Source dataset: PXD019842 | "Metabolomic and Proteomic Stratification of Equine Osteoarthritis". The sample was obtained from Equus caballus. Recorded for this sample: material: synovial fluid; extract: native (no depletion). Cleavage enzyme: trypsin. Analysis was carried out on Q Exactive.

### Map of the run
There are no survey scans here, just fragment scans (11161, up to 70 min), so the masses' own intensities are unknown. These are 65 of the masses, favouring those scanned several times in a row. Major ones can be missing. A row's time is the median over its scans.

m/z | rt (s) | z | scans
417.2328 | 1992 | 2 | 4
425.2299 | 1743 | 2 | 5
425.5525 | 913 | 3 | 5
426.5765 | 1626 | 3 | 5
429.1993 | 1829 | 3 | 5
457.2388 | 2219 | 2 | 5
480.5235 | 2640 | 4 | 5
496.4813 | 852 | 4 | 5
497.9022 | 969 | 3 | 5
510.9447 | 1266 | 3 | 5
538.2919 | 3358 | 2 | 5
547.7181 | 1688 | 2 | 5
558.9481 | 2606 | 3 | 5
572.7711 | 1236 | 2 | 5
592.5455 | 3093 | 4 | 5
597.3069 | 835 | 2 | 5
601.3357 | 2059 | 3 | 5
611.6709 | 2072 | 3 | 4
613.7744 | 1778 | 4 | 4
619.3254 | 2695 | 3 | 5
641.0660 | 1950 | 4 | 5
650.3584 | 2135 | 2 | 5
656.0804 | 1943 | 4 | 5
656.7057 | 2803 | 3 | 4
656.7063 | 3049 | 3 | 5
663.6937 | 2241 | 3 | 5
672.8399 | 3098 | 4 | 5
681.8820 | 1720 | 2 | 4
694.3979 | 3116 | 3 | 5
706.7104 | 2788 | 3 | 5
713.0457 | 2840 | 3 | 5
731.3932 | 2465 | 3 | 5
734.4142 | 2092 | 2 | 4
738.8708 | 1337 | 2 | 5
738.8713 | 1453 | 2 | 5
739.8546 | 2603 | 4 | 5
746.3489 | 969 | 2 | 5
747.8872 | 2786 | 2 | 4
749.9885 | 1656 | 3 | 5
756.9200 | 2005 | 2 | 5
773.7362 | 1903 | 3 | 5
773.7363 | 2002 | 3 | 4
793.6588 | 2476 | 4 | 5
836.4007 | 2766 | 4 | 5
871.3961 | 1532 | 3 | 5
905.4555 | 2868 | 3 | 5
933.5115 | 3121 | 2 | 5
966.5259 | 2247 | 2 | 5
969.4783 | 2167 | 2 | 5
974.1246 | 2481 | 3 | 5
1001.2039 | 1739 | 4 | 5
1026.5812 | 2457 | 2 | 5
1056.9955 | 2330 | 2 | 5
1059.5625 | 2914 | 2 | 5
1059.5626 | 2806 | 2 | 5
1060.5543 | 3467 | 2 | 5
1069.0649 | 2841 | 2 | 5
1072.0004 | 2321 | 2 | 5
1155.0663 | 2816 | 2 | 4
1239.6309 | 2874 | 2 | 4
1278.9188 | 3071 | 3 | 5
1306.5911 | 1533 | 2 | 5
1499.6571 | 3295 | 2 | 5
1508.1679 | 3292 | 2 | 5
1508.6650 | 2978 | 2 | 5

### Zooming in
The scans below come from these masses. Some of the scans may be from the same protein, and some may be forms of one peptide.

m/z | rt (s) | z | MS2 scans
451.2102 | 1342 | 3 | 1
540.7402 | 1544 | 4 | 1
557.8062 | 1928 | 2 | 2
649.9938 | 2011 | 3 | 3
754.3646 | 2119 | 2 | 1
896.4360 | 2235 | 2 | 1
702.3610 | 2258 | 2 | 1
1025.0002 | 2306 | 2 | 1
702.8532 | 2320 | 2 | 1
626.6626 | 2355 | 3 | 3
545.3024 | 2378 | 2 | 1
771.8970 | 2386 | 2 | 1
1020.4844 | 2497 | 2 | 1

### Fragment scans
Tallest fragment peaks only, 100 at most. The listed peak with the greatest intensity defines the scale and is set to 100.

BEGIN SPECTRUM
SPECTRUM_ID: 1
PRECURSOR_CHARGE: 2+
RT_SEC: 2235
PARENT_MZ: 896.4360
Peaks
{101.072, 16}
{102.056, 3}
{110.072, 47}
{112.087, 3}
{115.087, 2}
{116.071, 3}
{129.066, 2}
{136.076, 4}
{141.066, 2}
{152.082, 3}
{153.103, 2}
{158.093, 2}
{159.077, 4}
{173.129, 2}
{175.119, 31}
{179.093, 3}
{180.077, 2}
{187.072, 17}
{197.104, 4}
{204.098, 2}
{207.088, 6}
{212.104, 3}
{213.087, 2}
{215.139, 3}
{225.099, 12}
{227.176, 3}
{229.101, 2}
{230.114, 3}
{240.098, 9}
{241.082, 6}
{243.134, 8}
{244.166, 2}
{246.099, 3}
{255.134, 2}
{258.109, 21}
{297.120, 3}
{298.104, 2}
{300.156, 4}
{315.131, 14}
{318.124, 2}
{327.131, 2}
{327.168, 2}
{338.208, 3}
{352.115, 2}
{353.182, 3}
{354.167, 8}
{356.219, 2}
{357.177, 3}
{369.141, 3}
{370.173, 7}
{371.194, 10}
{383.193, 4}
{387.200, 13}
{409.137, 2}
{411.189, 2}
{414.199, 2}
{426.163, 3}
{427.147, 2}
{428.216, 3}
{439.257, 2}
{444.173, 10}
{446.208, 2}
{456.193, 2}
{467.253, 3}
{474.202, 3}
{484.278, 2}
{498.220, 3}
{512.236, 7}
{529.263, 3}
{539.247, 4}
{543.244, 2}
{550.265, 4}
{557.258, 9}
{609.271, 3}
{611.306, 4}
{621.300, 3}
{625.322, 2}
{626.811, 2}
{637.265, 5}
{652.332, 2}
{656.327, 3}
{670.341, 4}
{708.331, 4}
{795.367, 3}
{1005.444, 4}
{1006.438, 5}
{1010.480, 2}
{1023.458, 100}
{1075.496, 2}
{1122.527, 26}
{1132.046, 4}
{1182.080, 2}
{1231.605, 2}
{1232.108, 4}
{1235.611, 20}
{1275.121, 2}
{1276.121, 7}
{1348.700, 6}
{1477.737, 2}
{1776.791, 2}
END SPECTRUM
What it could be:
1) GEQELLVPMSSAYPDR: secure, 99%
From: Alpha-1-B glycoprotein (A1BG, F6VJR6)
Annotated peaks: 101.072 imm(Q) | 102.056 imm(E) | 112.087 imm(R-NH3) | 136.076 imm(Y) | 158.093 y1-NH3+ | 159.077 a2+ | 175.119 y1+ | 187.072 b2+ | 213.087 internal PD | 215.139 internal EL-CO | 227.176 internal LL | 229.101 internal PM | 230.114 internal EQ-CO | 240.098 internal EQ-H2O | 243.134 internal EL | 258.109 internal EQ | 297.120 b3-H2O+ | 298.104 b3-NH3+ | 315.131 b3+ | 338.208 internal ELL-H2O | 353.182 internal QEL-H2O | 356.219 internal ELL | 370.173 y3-NH3+ | 371.194 internal QEL | 387.200 y3+ | 426.163 b4-H2O+ | 427.147 b4-NH3+ | 444.173 b4+ | 474.202 internal PMSSA | 484.278 internal QELL | 512.236 y9++ | 529.263 a5+ | 539.247 b5-H2O+ | 550.265 y4+ | 557.258 b5+ | 621.300 y5+ | 637.265 internal PMSSAY | 652.332 b6-H2O+ | 670.341 b6+ | 708.331 y6+ | 795.367 y7+ | 1005.444 y9-H2O+ | 1006.438 y9-NH3+ | 1023.458 y9+ | 1122.527 y10+ | 1235.611 y11+ | 1348.700 y12+ | 1477.737 y13+

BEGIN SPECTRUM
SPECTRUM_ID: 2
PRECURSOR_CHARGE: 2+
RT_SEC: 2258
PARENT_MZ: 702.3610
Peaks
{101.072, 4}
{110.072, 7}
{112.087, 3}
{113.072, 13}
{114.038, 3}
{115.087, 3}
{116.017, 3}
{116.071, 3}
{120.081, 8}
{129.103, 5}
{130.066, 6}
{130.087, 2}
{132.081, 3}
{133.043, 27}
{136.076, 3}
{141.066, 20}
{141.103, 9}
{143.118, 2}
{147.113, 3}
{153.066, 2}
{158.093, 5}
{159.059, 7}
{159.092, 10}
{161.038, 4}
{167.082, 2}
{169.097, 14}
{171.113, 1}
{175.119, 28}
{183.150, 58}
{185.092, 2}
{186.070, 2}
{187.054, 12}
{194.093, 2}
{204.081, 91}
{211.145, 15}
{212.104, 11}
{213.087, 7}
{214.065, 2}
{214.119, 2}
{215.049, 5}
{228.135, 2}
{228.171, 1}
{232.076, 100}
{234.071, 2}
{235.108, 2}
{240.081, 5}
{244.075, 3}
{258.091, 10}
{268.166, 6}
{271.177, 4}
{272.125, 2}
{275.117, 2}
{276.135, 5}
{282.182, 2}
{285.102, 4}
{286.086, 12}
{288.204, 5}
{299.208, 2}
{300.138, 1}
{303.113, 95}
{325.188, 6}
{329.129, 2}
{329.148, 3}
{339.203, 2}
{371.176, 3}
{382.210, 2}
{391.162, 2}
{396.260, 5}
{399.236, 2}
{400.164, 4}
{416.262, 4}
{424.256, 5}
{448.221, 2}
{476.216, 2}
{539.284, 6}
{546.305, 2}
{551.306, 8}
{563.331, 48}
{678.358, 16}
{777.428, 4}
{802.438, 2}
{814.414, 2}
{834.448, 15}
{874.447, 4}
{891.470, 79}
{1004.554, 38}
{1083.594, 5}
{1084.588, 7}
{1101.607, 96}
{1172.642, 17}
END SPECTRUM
What it could be:
1) C[Carbamidomethyl]AAPLGGVDFQLR: secure, 99%
From: Alpha-1-B glycoprotein (A1BG, F6VJR6)
Annotated peaks: 101.072 imm(Q) | 112.087 imm(R-NH3) | 120.081 imm(F) | 133.043 a1+ | 141.103 internal AP-CO | 143.118 internal LG-CO | 158.093 y1-NH3+ | 169.097 internal AP | 171.113 internal LG | 175.119 y1+ | 183.150 internal PL-CO | 204.081 a2+ | 211.145 internal PL | 214.065 b2-H2O+ | 214.119 internal GGV | 228.135 internal LGG | 232.076 b2+ | 268.166 internal PLG | 271.177 y2-NH3+ | 272.125 internal GVD | 275.117 a3+ | 276.135 internal FQ | 282.182 internal APL | 285.102 b3-H2O+ | 288.204 y2+ | 303.113 b3+ | 325.188 internal PLGG | 329.148 internal GGVD | 339.203 internal APLG | 391.162 internal DFQ | 399.236 y3-NH3+ | 400.164 b4+ | 416.262 y3+ | 424.256 internal PLGGV | 539.284 internal PLGGVD | 546.305 y4-NH3+ | 551.306 y10++ | 563.331 y4+ | 678.358 y5+ | 777.428 y6+ | 834.448 y7+ | 874.447 y8-NH3+ | 891.470 y8+ | 1004.554 y9+ | 1083.594 y10-H2O+ | 1084.588 y10-NH3+ | 1101.607 y10+ | 1172.642 y11+

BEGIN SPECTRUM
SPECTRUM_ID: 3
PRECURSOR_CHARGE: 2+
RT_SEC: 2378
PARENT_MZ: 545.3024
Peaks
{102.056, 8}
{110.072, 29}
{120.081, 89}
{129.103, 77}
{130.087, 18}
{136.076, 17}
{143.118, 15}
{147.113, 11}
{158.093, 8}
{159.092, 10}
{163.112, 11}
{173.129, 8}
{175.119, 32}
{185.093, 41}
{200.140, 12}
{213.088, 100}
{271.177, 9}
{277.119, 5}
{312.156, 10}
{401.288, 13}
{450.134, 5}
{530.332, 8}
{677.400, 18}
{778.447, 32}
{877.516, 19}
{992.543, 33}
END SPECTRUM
What it could be:
1) PDVTFELLR: secure, 99%
From: Alpha-1-B glycoprotein (A1BG, F6VJR6)
Annotated peaks: 102.056 imm(E) | 120.081 imm(F) | 158.093 y1-NH3+ | 175.119 y1+ | 185.093 a2+ | 213.088 b2+ | 271.177 y2-NH3+ | 277.119 internal FE | 312.156 b3+ | 401.288 y3+ | 530.332 y4+ | 677.400 y5+ | 778.447 y6+ | 877.516 y7+ | 992.543 y8+

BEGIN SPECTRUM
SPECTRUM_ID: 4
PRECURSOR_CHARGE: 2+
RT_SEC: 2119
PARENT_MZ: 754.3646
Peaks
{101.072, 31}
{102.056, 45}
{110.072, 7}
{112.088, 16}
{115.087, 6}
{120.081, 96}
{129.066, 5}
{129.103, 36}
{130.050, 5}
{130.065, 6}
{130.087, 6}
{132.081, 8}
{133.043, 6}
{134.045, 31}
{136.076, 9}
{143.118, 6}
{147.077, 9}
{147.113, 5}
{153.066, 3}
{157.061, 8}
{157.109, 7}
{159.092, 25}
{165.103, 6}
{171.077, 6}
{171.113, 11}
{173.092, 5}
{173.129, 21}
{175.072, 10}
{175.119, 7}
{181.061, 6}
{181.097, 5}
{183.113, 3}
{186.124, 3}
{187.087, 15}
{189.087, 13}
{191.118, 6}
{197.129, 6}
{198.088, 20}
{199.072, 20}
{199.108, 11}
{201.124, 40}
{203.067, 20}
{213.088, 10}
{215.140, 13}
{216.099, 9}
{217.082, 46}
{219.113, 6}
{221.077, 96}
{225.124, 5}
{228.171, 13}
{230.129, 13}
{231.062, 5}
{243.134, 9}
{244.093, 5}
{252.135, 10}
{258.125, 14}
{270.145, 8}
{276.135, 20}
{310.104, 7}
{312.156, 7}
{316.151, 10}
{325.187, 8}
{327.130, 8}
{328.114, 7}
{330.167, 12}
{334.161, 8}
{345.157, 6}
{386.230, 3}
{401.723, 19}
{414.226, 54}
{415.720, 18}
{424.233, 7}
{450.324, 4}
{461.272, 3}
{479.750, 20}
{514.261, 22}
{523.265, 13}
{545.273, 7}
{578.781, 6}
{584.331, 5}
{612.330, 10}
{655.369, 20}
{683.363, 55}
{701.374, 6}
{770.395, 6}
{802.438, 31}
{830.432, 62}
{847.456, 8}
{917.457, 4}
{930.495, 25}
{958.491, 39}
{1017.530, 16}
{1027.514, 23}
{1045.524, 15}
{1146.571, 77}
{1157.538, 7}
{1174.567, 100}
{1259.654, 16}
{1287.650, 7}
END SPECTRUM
What it could be:
1) AWRPTAFQSELSD: secure, 99%
From: Alpha-1-B glycoprotein (A1BG, F6VJR6)
Annotated peaks: 101.072 imm(Q) | 102.056 imm(E) | 112.088 imm(R-NH3) | 120.081 imm(F) | 134.045 y1+ | 159.092 imm(W) | 171.113 internal PT-CO | 173.092 internal TA | 173.129 internal LS-CO | 181.097 internal PT-H2O | 183.113 internal LS-H2O | 189.087 internal SE-CO | 191.118 internal AF-CO | 198.088 internal QS-H2O | 199.072 internal SE-H2O | 199.108 internal PT | 201.124 internal LS | 203.067 y2-H2O+ | 215.140 internal EL-CO | 216.099 internal QS | 217.082 internal SE | 219.113 internal AF | 221.077 y2+ | 225.124 internal EL-H2O | 230.129 a2+ | 243.134 internal EL | 252.135 internal PTA-H2O | 258.125 b2+ | 270.145 internal PTA | 276.135 internal FQ | 312.156 internal SEL-H2O | 316.151 y3-H2O+ | 330.167 internal SEL | 334.161 y3+ | 386.230 a3+ | 414.226 b3+ | 415.720 b7++ | 479.750 b8++ | 514.261 b9-H2O++ | 523.265 b9++ | 545.273 internal PTAFQ | 578.781 b10-H2O++ | 584.331 a5+ | 612.330 b5+ | 655.369 a6+ | 683.363 b6+ | 802.438 a7+ | 830.432 b7+ | 930.495 a8+ | 958.491 b8+ | 1017.530 a9+ | 1027.514 b9-H2O+ | 1045.524 b9+ | 1146.571 a10+ | 1157.538 b10-NH3+ | 1174.567 b10+ | 1259.654 a11+ | 1287.650 b11+

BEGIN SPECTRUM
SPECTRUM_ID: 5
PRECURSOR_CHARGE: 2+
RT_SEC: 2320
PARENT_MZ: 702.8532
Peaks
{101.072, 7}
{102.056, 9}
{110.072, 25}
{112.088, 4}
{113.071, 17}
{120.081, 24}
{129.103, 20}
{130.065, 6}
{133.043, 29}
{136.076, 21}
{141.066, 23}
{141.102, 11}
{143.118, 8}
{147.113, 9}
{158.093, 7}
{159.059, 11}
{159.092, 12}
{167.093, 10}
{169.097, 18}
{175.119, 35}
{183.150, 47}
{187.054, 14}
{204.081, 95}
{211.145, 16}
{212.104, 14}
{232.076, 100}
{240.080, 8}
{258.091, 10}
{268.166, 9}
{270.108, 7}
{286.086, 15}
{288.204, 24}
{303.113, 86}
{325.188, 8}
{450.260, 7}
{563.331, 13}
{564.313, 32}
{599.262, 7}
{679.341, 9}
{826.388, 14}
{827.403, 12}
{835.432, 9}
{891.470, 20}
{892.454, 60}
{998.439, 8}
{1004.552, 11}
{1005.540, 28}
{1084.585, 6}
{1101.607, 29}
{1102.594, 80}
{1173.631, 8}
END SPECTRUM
Compared with scan 2, the neutral mass is about 0.98 Da heavier. Shared peaks include that scan's b2+, b3+, y1+ and y2+. Moved by the same mass: that scan's y4+ to 564.313, y5+ to 679.341, y7+ to 835.432, y8+ to 892.454, y9+ to 1005.540.
What it could be:
1) C[Carbamidomethyl]AAPLGGVDFQ[Deamidated]LR: probable, 95%
From: Alpha-1-B glycoprotein (A1BG, F6VJR6)
Annotated peaks: 112.088 imm(R-NH3) | 120.081 imm(F) | 133.043 a1+ | 141.102 internal AP-CO | 158.093 y1-NH3+ | 169.097 internal AP | 175.119 y1+ | 183.150 internal PL-CO | 204.081 a2+ | 211.145 internal PL | 232.076 b2+ | 268.166 internal PLG | 288.204 y2+ | 303.113 b3+ | 325.188 internal PLGG | 564.313 y4+ | 679.341 y5+ | 835.432 y7+ | 892.454 y8+ | 1005.540 y9+ | 1084.585 y10-H2O+ | 1102.594 y10+ | 1173.631 y11+

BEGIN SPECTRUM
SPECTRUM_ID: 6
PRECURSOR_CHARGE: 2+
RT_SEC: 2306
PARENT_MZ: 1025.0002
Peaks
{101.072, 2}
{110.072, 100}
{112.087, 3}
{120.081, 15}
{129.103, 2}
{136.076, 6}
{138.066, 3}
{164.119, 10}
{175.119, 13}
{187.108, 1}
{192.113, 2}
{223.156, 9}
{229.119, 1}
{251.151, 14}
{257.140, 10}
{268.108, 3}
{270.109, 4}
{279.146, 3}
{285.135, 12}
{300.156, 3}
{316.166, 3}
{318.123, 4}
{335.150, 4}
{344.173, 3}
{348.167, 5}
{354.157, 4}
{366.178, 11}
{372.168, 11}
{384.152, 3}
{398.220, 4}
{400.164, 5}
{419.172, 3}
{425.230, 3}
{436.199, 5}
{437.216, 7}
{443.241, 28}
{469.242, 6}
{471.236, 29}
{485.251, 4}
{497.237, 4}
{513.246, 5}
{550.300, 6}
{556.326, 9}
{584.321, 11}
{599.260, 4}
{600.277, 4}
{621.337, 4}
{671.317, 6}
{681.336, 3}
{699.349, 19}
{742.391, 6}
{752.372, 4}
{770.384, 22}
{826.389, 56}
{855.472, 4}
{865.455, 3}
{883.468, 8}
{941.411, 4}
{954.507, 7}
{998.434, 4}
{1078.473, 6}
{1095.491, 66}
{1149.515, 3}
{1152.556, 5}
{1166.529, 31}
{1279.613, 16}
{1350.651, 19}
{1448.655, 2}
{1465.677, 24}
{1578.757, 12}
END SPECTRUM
What it could be:
1) VSFHLDALAPGDGGLYTC[Carbamidomethyl]R: secure, 99%
From: Alpha-1-B glycoprotein (A1BG, F6VJR6)
Annotated peaks: 110.072 imm(H) | 112.087 imm(R-NH3) | 120.081 imm(F) | 136.076 imm(Y) | 175.119 y1+ | 187.108 b2+ | 223.156 internal HL-CO | 229.119 internal LD | 251.151 internal HL | 257.140 internal FH-CO | 270.109 internal PGD | 285.135 internal FH | 300.156 internal LDA | 316.166 b3-H2O+ | 318.123 y2-NH3+ | 335.150 y2+ | 354.157 internal SFH-H2O | 366.178 internal HLD | 372.168 internal SFH | 384.152 internal PGDGG | 398.220 internal FHL | 419.172 y3-NH3+ | 436.199 y3+ | 437.216 internal HLDA | 443.241 a4+ | 471.236 b4+ | 485.251 internal SFHL | 497.237 internal PGDGGL | 513.246 internal FHLD | 556.326 a5+ | 584.321 b5+ | 599.260 y4+ | 681.336 b6-H2O+ | 699.349 b6+ | 742.391 a7+ | 752.372 b7-H2O+ | 770.384 b7+ | 826.389 y7+ | 855.472 a8+ | 865.455 b8-H2O+ | 883.468 b8+ | 941.411 y8+ | 954.507 b9+ | 998.434 y9+ | 1078.473 y10-NH3+ | 1095.491 y10+ | 1166.529 y11+ | 1279.613 y12+ | 1350.651 y13+ | 1448.655 y14-NH3+ | 1465.677 y14+ | 1578.757 y15+

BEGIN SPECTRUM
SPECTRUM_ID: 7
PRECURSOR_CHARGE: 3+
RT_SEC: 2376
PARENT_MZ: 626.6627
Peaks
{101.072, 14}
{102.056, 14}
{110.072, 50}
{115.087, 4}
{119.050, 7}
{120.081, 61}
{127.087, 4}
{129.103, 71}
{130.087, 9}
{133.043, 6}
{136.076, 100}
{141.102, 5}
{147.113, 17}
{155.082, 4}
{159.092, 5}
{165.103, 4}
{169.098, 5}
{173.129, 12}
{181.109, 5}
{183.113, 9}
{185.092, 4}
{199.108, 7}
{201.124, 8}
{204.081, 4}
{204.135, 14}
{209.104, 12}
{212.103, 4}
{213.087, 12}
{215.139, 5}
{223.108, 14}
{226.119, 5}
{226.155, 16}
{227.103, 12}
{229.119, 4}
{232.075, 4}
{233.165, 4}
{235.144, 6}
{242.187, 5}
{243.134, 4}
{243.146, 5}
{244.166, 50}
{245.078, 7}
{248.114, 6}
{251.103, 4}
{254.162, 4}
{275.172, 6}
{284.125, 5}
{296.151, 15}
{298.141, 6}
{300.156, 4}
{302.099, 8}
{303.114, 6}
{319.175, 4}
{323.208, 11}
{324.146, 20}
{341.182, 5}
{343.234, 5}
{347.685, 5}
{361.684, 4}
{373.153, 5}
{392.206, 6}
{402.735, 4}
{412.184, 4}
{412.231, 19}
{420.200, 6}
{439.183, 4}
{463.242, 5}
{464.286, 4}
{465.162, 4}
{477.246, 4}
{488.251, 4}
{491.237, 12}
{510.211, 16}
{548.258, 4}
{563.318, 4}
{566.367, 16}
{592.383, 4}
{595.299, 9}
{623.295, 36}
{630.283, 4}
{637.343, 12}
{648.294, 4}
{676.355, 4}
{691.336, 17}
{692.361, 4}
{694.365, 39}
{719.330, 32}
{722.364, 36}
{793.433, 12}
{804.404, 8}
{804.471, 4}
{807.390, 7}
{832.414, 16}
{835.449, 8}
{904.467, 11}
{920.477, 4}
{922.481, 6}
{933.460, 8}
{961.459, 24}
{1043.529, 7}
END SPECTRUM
What it could be:
1) HWADLVLSYVGPQHAGK: secure, 99%
From: Alpha-1-B glycoprotein (A1BG, F6VJR6)
Annotated peaks: 101.072 imm(Q) | 110.072 imm(H) | 129.103 y1-H2O+ | 130.087 y1-NH3+ | 136.076 imm(Y) | 147.113 y1+ | 159.092 imm(W) | 204.135 y2+ | 275.172 y3+ | 296.151 a2+ | 300.156 internal ADL | 319.175 y6++ | 324.146 b2+ | 347.685 y7++ | 361.684 b6++ | 373.153 internal WAD | 412.231 y4+ | 420.200 internal GPQH | 491.237 internal PQHAG | 510.211 b4+ | 595.299 a5+ | 623.295 b5+ | 637.343 y6+ | 694.365 y7+ | 722.364 b6+ | 793.433 y8+ | 835.449 b7+ | 904.467 b8-H2O+ | 922.481 b8+ | 1043.529 y10+

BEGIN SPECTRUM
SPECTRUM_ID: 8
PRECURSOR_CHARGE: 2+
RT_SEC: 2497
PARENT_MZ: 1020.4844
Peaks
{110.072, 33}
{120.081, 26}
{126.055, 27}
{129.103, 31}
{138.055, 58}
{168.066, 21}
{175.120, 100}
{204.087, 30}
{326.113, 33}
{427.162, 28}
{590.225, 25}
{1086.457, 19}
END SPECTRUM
What it could be:
1) VSFHLDALAPGDGGLYTC[Trioxidation]R: uncertain, 40%
From: Alpha-1-B glycoprotein (A1BG, F6VJR6), if the peptide is right
Annotated peaks: 110.072 imm(H) | 120.081 imm(F) | 175.120 y1+ | 326.113 y2+ | 427.162 y3+ | 590.225 y4+ | 1086.457 y10+

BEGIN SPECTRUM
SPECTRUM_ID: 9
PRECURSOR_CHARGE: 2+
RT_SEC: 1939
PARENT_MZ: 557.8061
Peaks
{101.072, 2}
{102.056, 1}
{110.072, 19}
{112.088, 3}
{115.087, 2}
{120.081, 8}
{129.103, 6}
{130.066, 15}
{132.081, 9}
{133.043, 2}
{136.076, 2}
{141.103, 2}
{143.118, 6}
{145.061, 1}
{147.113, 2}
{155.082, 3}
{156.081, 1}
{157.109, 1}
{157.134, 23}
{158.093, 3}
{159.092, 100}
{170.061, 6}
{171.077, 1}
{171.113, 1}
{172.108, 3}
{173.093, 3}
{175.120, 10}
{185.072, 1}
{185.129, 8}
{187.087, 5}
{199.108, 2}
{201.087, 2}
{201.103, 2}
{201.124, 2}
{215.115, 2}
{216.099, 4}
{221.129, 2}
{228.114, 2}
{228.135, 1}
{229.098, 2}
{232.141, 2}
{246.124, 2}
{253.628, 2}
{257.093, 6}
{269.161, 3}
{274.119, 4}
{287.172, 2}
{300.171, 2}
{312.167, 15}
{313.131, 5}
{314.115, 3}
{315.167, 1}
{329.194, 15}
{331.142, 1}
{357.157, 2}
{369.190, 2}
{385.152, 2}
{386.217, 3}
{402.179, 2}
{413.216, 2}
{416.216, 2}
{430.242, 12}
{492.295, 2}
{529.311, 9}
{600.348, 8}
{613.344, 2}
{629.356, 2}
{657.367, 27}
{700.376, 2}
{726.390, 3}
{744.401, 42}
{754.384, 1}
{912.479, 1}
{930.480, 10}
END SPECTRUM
What it could be:
1) ALWSGAVTPGR: secure, 99%
From: Alpha-1-B glycoprotein (A1BG, F6VJR6)
Annotated peaks: 112.088 imm(R-NH3) | 143.118 internal AV-CO | 145.061 internal SG | 155.082 internal PG | 157.109 y1-H2O+ | 157.134 a2+ | 158.093 y1-NH3+ | 159.092 imm(W) | 171.113 internal AV | 175.120 y1+ | 185.129 b2+ | 199.108 internal TP | 201.124 internal VT | 215.115 y2-NH3+ | 216.099 internal SGA | 228.135 internal GAV | 232.141 y2+ | 246.124 internal WS-CO | 274.119 internal WS | 300.171 internal LW | 312.167 y3-NH3+ | 313.131 internal WSG-H2O | 315.167 internal SGAV | 329.194 y3+ | 331.142 internal WSG | 402.179 internal WSGA | 413.216 y4-NH3+ | 430.242 y4+ | 529.311 y5+ | 600.348 y6+ | 657.367 y7+ | 726.390 y8-H2O+ | 744.401 y8+ | 912.479 y9-H2O+ | 930.480 y9+

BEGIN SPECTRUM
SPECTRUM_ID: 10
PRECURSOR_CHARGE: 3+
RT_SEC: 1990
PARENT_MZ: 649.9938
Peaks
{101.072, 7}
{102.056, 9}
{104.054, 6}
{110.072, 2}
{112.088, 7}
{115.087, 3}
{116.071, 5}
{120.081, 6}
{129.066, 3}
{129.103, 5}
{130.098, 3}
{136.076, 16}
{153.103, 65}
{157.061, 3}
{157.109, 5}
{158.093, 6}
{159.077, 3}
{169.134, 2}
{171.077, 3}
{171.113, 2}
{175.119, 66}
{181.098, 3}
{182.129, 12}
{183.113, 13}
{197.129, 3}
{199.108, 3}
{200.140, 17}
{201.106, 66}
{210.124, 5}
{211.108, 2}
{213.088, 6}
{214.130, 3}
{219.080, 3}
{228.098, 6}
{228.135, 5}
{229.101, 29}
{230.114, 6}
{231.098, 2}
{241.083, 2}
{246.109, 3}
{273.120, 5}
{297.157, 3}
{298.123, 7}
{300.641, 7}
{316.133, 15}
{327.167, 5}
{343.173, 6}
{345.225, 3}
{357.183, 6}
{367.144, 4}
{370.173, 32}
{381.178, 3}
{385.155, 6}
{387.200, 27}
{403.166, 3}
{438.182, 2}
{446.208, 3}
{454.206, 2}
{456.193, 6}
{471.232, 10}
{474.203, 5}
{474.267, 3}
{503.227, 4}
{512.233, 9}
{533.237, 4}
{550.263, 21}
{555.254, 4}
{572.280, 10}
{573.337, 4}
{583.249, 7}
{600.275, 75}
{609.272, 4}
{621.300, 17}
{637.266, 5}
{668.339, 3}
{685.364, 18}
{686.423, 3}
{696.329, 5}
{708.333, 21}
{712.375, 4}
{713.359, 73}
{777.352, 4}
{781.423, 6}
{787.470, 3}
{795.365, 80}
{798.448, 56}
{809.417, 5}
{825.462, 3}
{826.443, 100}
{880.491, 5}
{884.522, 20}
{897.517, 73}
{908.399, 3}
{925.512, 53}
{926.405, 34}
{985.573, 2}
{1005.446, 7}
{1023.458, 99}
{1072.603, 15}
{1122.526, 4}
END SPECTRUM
Relative to scan 1, this peptide measures about 156.10 Da heavier. Shared peaks include that scan's y3+, y4+, y5+, y6+, y7+, y9+, y9++ and y10+. Shifted by that mass: scan 1's b2+ to 343.173 (b3+ here), b3+ to 471.232 (b4+ here), b4+ to 600.275 (b5+ here), b5+ to 713.359 (b6+ here), b6+ to 826.443 (b7+ here).
What it could be:
1) RGEQELLVPMSSAYPDR: secure, 99%
From: Alpha-1-B glycoprotein (A1BG, F6VJR6)
Annotated peaks: 101.072 imm(Q) | 102.056 imm(E) | 104.054 imm(M) | 112.088 imm(R-NH3) | 136.076 imm(Y) | 157.109 y1-H2O+ | 158.093 y1-NH3+ | 159.077 internal SA | 169.134 internal VP-CO | 175.119 y1+ | 197.129 internal VP | 201.106 internal PM-CO | 213.088 internal PD | 214.130 b2+ | 219.080 internal MS | 228.098 internal SSA-H2O | 229.101 internal PM | 246.109 internal SSA | 273.120 y2-NH3+ | 298.123 internal PMS-H2O | 300.641 b5++ | 316.133 internal PMS | 343.173 b3+ | 357.183 b6++ | 370.173 y3-NH3+ | 387.200 y3+ | 403.166 internal PMSS | 454.206 b4-NH3+ | 471.232 b4+ | 474.203 internal PMSSA | 503.227 y9-H2O++ | 512.233 y9++ | 533.237 y4-NH3+ | 550.263 y4+ | 572.280 a5+ | 583.249 b5-NH3+ | 600.275 b5+ | 621.300 y5+ | 637.266 internal PMSSAY | 685.364 a6+ | 696.329 b6-NH3+ | 708.333 y6+ | 713.359 b6+ | 777.352 y7-H2O+ | 795.365 y7+ | 798.448 a7+ | 809.417 b7-NH3+ | 826.443 b7+ | 897.517 a8+ | 908.399 y8-H2O+ | 925.512 b8+ | 926.405 y8+ | 1005.446 y9-H2O+ | 1023.458 y9+ | 1122.526 y10+

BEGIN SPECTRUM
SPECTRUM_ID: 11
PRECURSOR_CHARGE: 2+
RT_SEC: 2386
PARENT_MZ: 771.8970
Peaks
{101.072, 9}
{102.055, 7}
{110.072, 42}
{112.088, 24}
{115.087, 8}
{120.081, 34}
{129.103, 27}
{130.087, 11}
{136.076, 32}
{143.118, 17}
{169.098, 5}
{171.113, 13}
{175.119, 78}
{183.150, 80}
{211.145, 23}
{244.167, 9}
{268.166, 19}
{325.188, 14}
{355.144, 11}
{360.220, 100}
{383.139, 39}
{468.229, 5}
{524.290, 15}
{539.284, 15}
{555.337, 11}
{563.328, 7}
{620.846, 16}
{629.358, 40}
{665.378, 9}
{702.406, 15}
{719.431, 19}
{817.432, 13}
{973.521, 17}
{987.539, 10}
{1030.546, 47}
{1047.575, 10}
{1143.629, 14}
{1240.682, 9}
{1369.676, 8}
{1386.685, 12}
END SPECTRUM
What it could be: unidentified

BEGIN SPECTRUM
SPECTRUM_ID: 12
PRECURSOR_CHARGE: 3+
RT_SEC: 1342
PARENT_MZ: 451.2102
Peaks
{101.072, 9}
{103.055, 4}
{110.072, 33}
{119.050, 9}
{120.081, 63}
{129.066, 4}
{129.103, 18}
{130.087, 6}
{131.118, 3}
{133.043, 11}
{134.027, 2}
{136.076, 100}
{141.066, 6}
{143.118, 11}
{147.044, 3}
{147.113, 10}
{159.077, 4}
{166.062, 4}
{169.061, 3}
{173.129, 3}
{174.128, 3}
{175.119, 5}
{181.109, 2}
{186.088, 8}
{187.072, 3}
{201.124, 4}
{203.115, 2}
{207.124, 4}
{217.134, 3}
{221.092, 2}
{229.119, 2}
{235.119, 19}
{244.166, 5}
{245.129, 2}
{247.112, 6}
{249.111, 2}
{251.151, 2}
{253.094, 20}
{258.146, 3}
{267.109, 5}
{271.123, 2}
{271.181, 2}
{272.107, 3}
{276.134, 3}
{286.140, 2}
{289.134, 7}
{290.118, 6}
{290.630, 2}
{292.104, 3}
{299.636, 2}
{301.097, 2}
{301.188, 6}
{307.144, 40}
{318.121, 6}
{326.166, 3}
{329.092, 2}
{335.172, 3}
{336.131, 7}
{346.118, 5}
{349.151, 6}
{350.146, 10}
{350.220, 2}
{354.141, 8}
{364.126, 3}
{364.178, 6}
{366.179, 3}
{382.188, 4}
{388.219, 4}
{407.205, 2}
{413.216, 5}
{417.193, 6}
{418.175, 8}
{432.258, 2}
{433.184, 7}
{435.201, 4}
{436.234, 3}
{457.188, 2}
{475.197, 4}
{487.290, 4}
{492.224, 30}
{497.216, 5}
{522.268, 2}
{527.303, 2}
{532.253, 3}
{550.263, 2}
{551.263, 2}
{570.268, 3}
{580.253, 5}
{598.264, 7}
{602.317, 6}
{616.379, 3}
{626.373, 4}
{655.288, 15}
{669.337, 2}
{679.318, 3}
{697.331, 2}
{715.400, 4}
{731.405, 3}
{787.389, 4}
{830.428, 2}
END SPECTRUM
What it could be:
1) FPHDTVYGQC[Carbamidomethyl]K: secure, 99%
From: Fetuin B (FETUB, F6RRV1)
Annotated peaks: 101.072 imm(Q) | 110.072 imm(H) | 120.081 imm(F) | 129.103 y1-H2O+ | 130.087 y1-NH3+ | 133.043 imm(C(cam)) | 136.076 imm(Y) | 147.113 y1+ | 173.129 internal TV-CO | 186.088 internal GQ | 201.124 internal TV | 207.124 internal PH-CO | 217.134 a2+ | 221.092 internal YG | 235.119 internal PH | 245.129 b2+ | 249.111 b4++ | 253.094 internal HD | 289.134 y2-H2O+ | 290.118 y2-NH3+ | 290.630 b5-H2O++ | 299.636 b5++ | 307.144 y2+ | 336.131 internal HDT-H2O | 346.118 internal GQC[Carbamidomethyl] | 349.151 internal YGQ | 350.146 internal PHD | 354.141 internal HDT | 364.178 b3-H2O+ | 382.188 b3+ | 417.193 y3-H2O+ | 418.175 y3-NH3+ | 435.201 y3+ | 475.197 y4-NH3+ | 492.224 y4+ | 497.216 b4+ | 550.263 internal PHDTV | 570.268 a5+ | 580.253 b5-H2O+ | 598.264 b5+ | 655.288 y5+ | 669.337 a6+ | 679.318 b6-H2O+ | 697.331 b6+

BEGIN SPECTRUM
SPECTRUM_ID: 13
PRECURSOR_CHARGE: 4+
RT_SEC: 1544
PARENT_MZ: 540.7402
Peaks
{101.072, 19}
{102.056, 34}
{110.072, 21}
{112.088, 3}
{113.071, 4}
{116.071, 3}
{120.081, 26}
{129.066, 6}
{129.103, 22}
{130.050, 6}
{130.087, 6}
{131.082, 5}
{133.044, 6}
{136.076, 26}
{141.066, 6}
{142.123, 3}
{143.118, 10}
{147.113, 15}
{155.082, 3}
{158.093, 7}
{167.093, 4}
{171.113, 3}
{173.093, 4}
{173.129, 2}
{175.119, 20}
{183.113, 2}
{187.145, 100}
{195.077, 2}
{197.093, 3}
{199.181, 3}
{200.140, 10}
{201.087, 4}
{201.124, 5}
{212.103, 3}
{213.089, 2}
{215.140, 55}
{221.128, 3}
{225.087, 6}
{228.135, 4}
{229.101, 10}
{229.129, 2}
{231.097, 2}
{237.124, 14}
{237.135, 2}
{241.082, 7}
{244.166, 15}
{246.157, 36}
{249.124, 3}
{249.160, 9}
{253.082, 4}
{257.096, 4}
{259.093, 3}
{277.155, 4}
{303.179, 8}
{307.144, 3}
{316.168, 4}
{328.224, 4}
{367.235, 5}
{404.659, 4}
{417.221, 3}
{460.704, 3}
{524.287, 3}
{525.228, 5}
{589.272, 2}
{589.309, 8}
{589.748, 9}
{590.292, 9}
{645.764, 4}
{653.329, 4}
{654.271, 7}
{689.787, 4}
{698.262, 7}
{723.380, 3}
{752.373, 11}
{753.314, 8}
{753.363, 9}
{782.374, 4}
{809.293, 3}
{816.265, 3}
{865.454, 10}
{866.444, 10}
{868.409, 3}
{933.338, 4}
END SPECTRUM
What it could be:
1) KFTFEEAEEEC[Carbamidomethyl]ENRDAR: secure, 99%
From: Versican core protein (VCAN, A0A5F5PVK6)
Annotated peaks: 102.056 imm(E) | 112.088 imm(R-NH3) | 120.081 imm(F) | 133.044 imm(C(cam)) | 158.093 y1-NH3+ | 175.119 y1+ | 229.129 y2-NH3+ | 246.157 y2+ | 316.168 y5++ | 460.704 y7++ | 524.287 b4+ | 525.228 y8++ | 589.748 y9++ | 653.329 b5+ | 654.271 y10++ | 689.787 y11++ | 782.374 b6+

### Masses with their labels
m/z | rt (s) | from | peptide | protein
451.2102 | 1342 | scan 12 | FPHDTVYGQC[Carbamidomethyl]K | FETUB
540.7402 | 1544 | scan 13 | KFTFEEAEEEC[Carbamidomethyl]ENRDAR | VCAN
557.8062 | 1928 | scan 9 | ALWSGAVTPGR | A1BG
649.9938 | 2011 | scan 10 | RGEQELLVPMSSAYPDR | A1BG
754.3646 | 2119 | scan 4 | AWRPTAFQSELSD | A1BG
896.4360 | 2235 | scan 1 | GEQELLVPMSSAYPDR | A1BG
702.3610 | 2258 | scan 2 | C[Carbamidomethyl]AAPLGGVDFQLR | A1BG
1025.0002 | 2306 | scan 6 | VSFHLDALAPGDGGLYTC[Carbamidomethyl]R | A1BG
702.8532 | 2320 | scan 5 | C[Carbamidomethyl]AAPLGGVDFQ[Deamidated]LR | A1BG
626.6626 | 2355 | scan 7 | HWADLVLSYVGPQHAGK | A1BG
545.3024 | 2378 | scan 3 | PDVTFELLR | A1BG
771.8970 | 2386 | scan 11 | unlabelled | -
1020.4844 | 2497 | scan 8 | VSFHLDALAPGDGGLYTC[Trioxidation]R (only a guess) | A1BG, if the peptide is right

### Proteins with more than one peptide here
- Scans 1, 2, 3, 4, 5, 6, 7, 9 and 10: 8 peptides of Alpha-1-B glycoprotein (A1BG, F6VJR6). These scans cover residues 235-283, 417-427, 438-446, 462-478 and 485-497 of its 506 residues. Scan 8 may belong here too.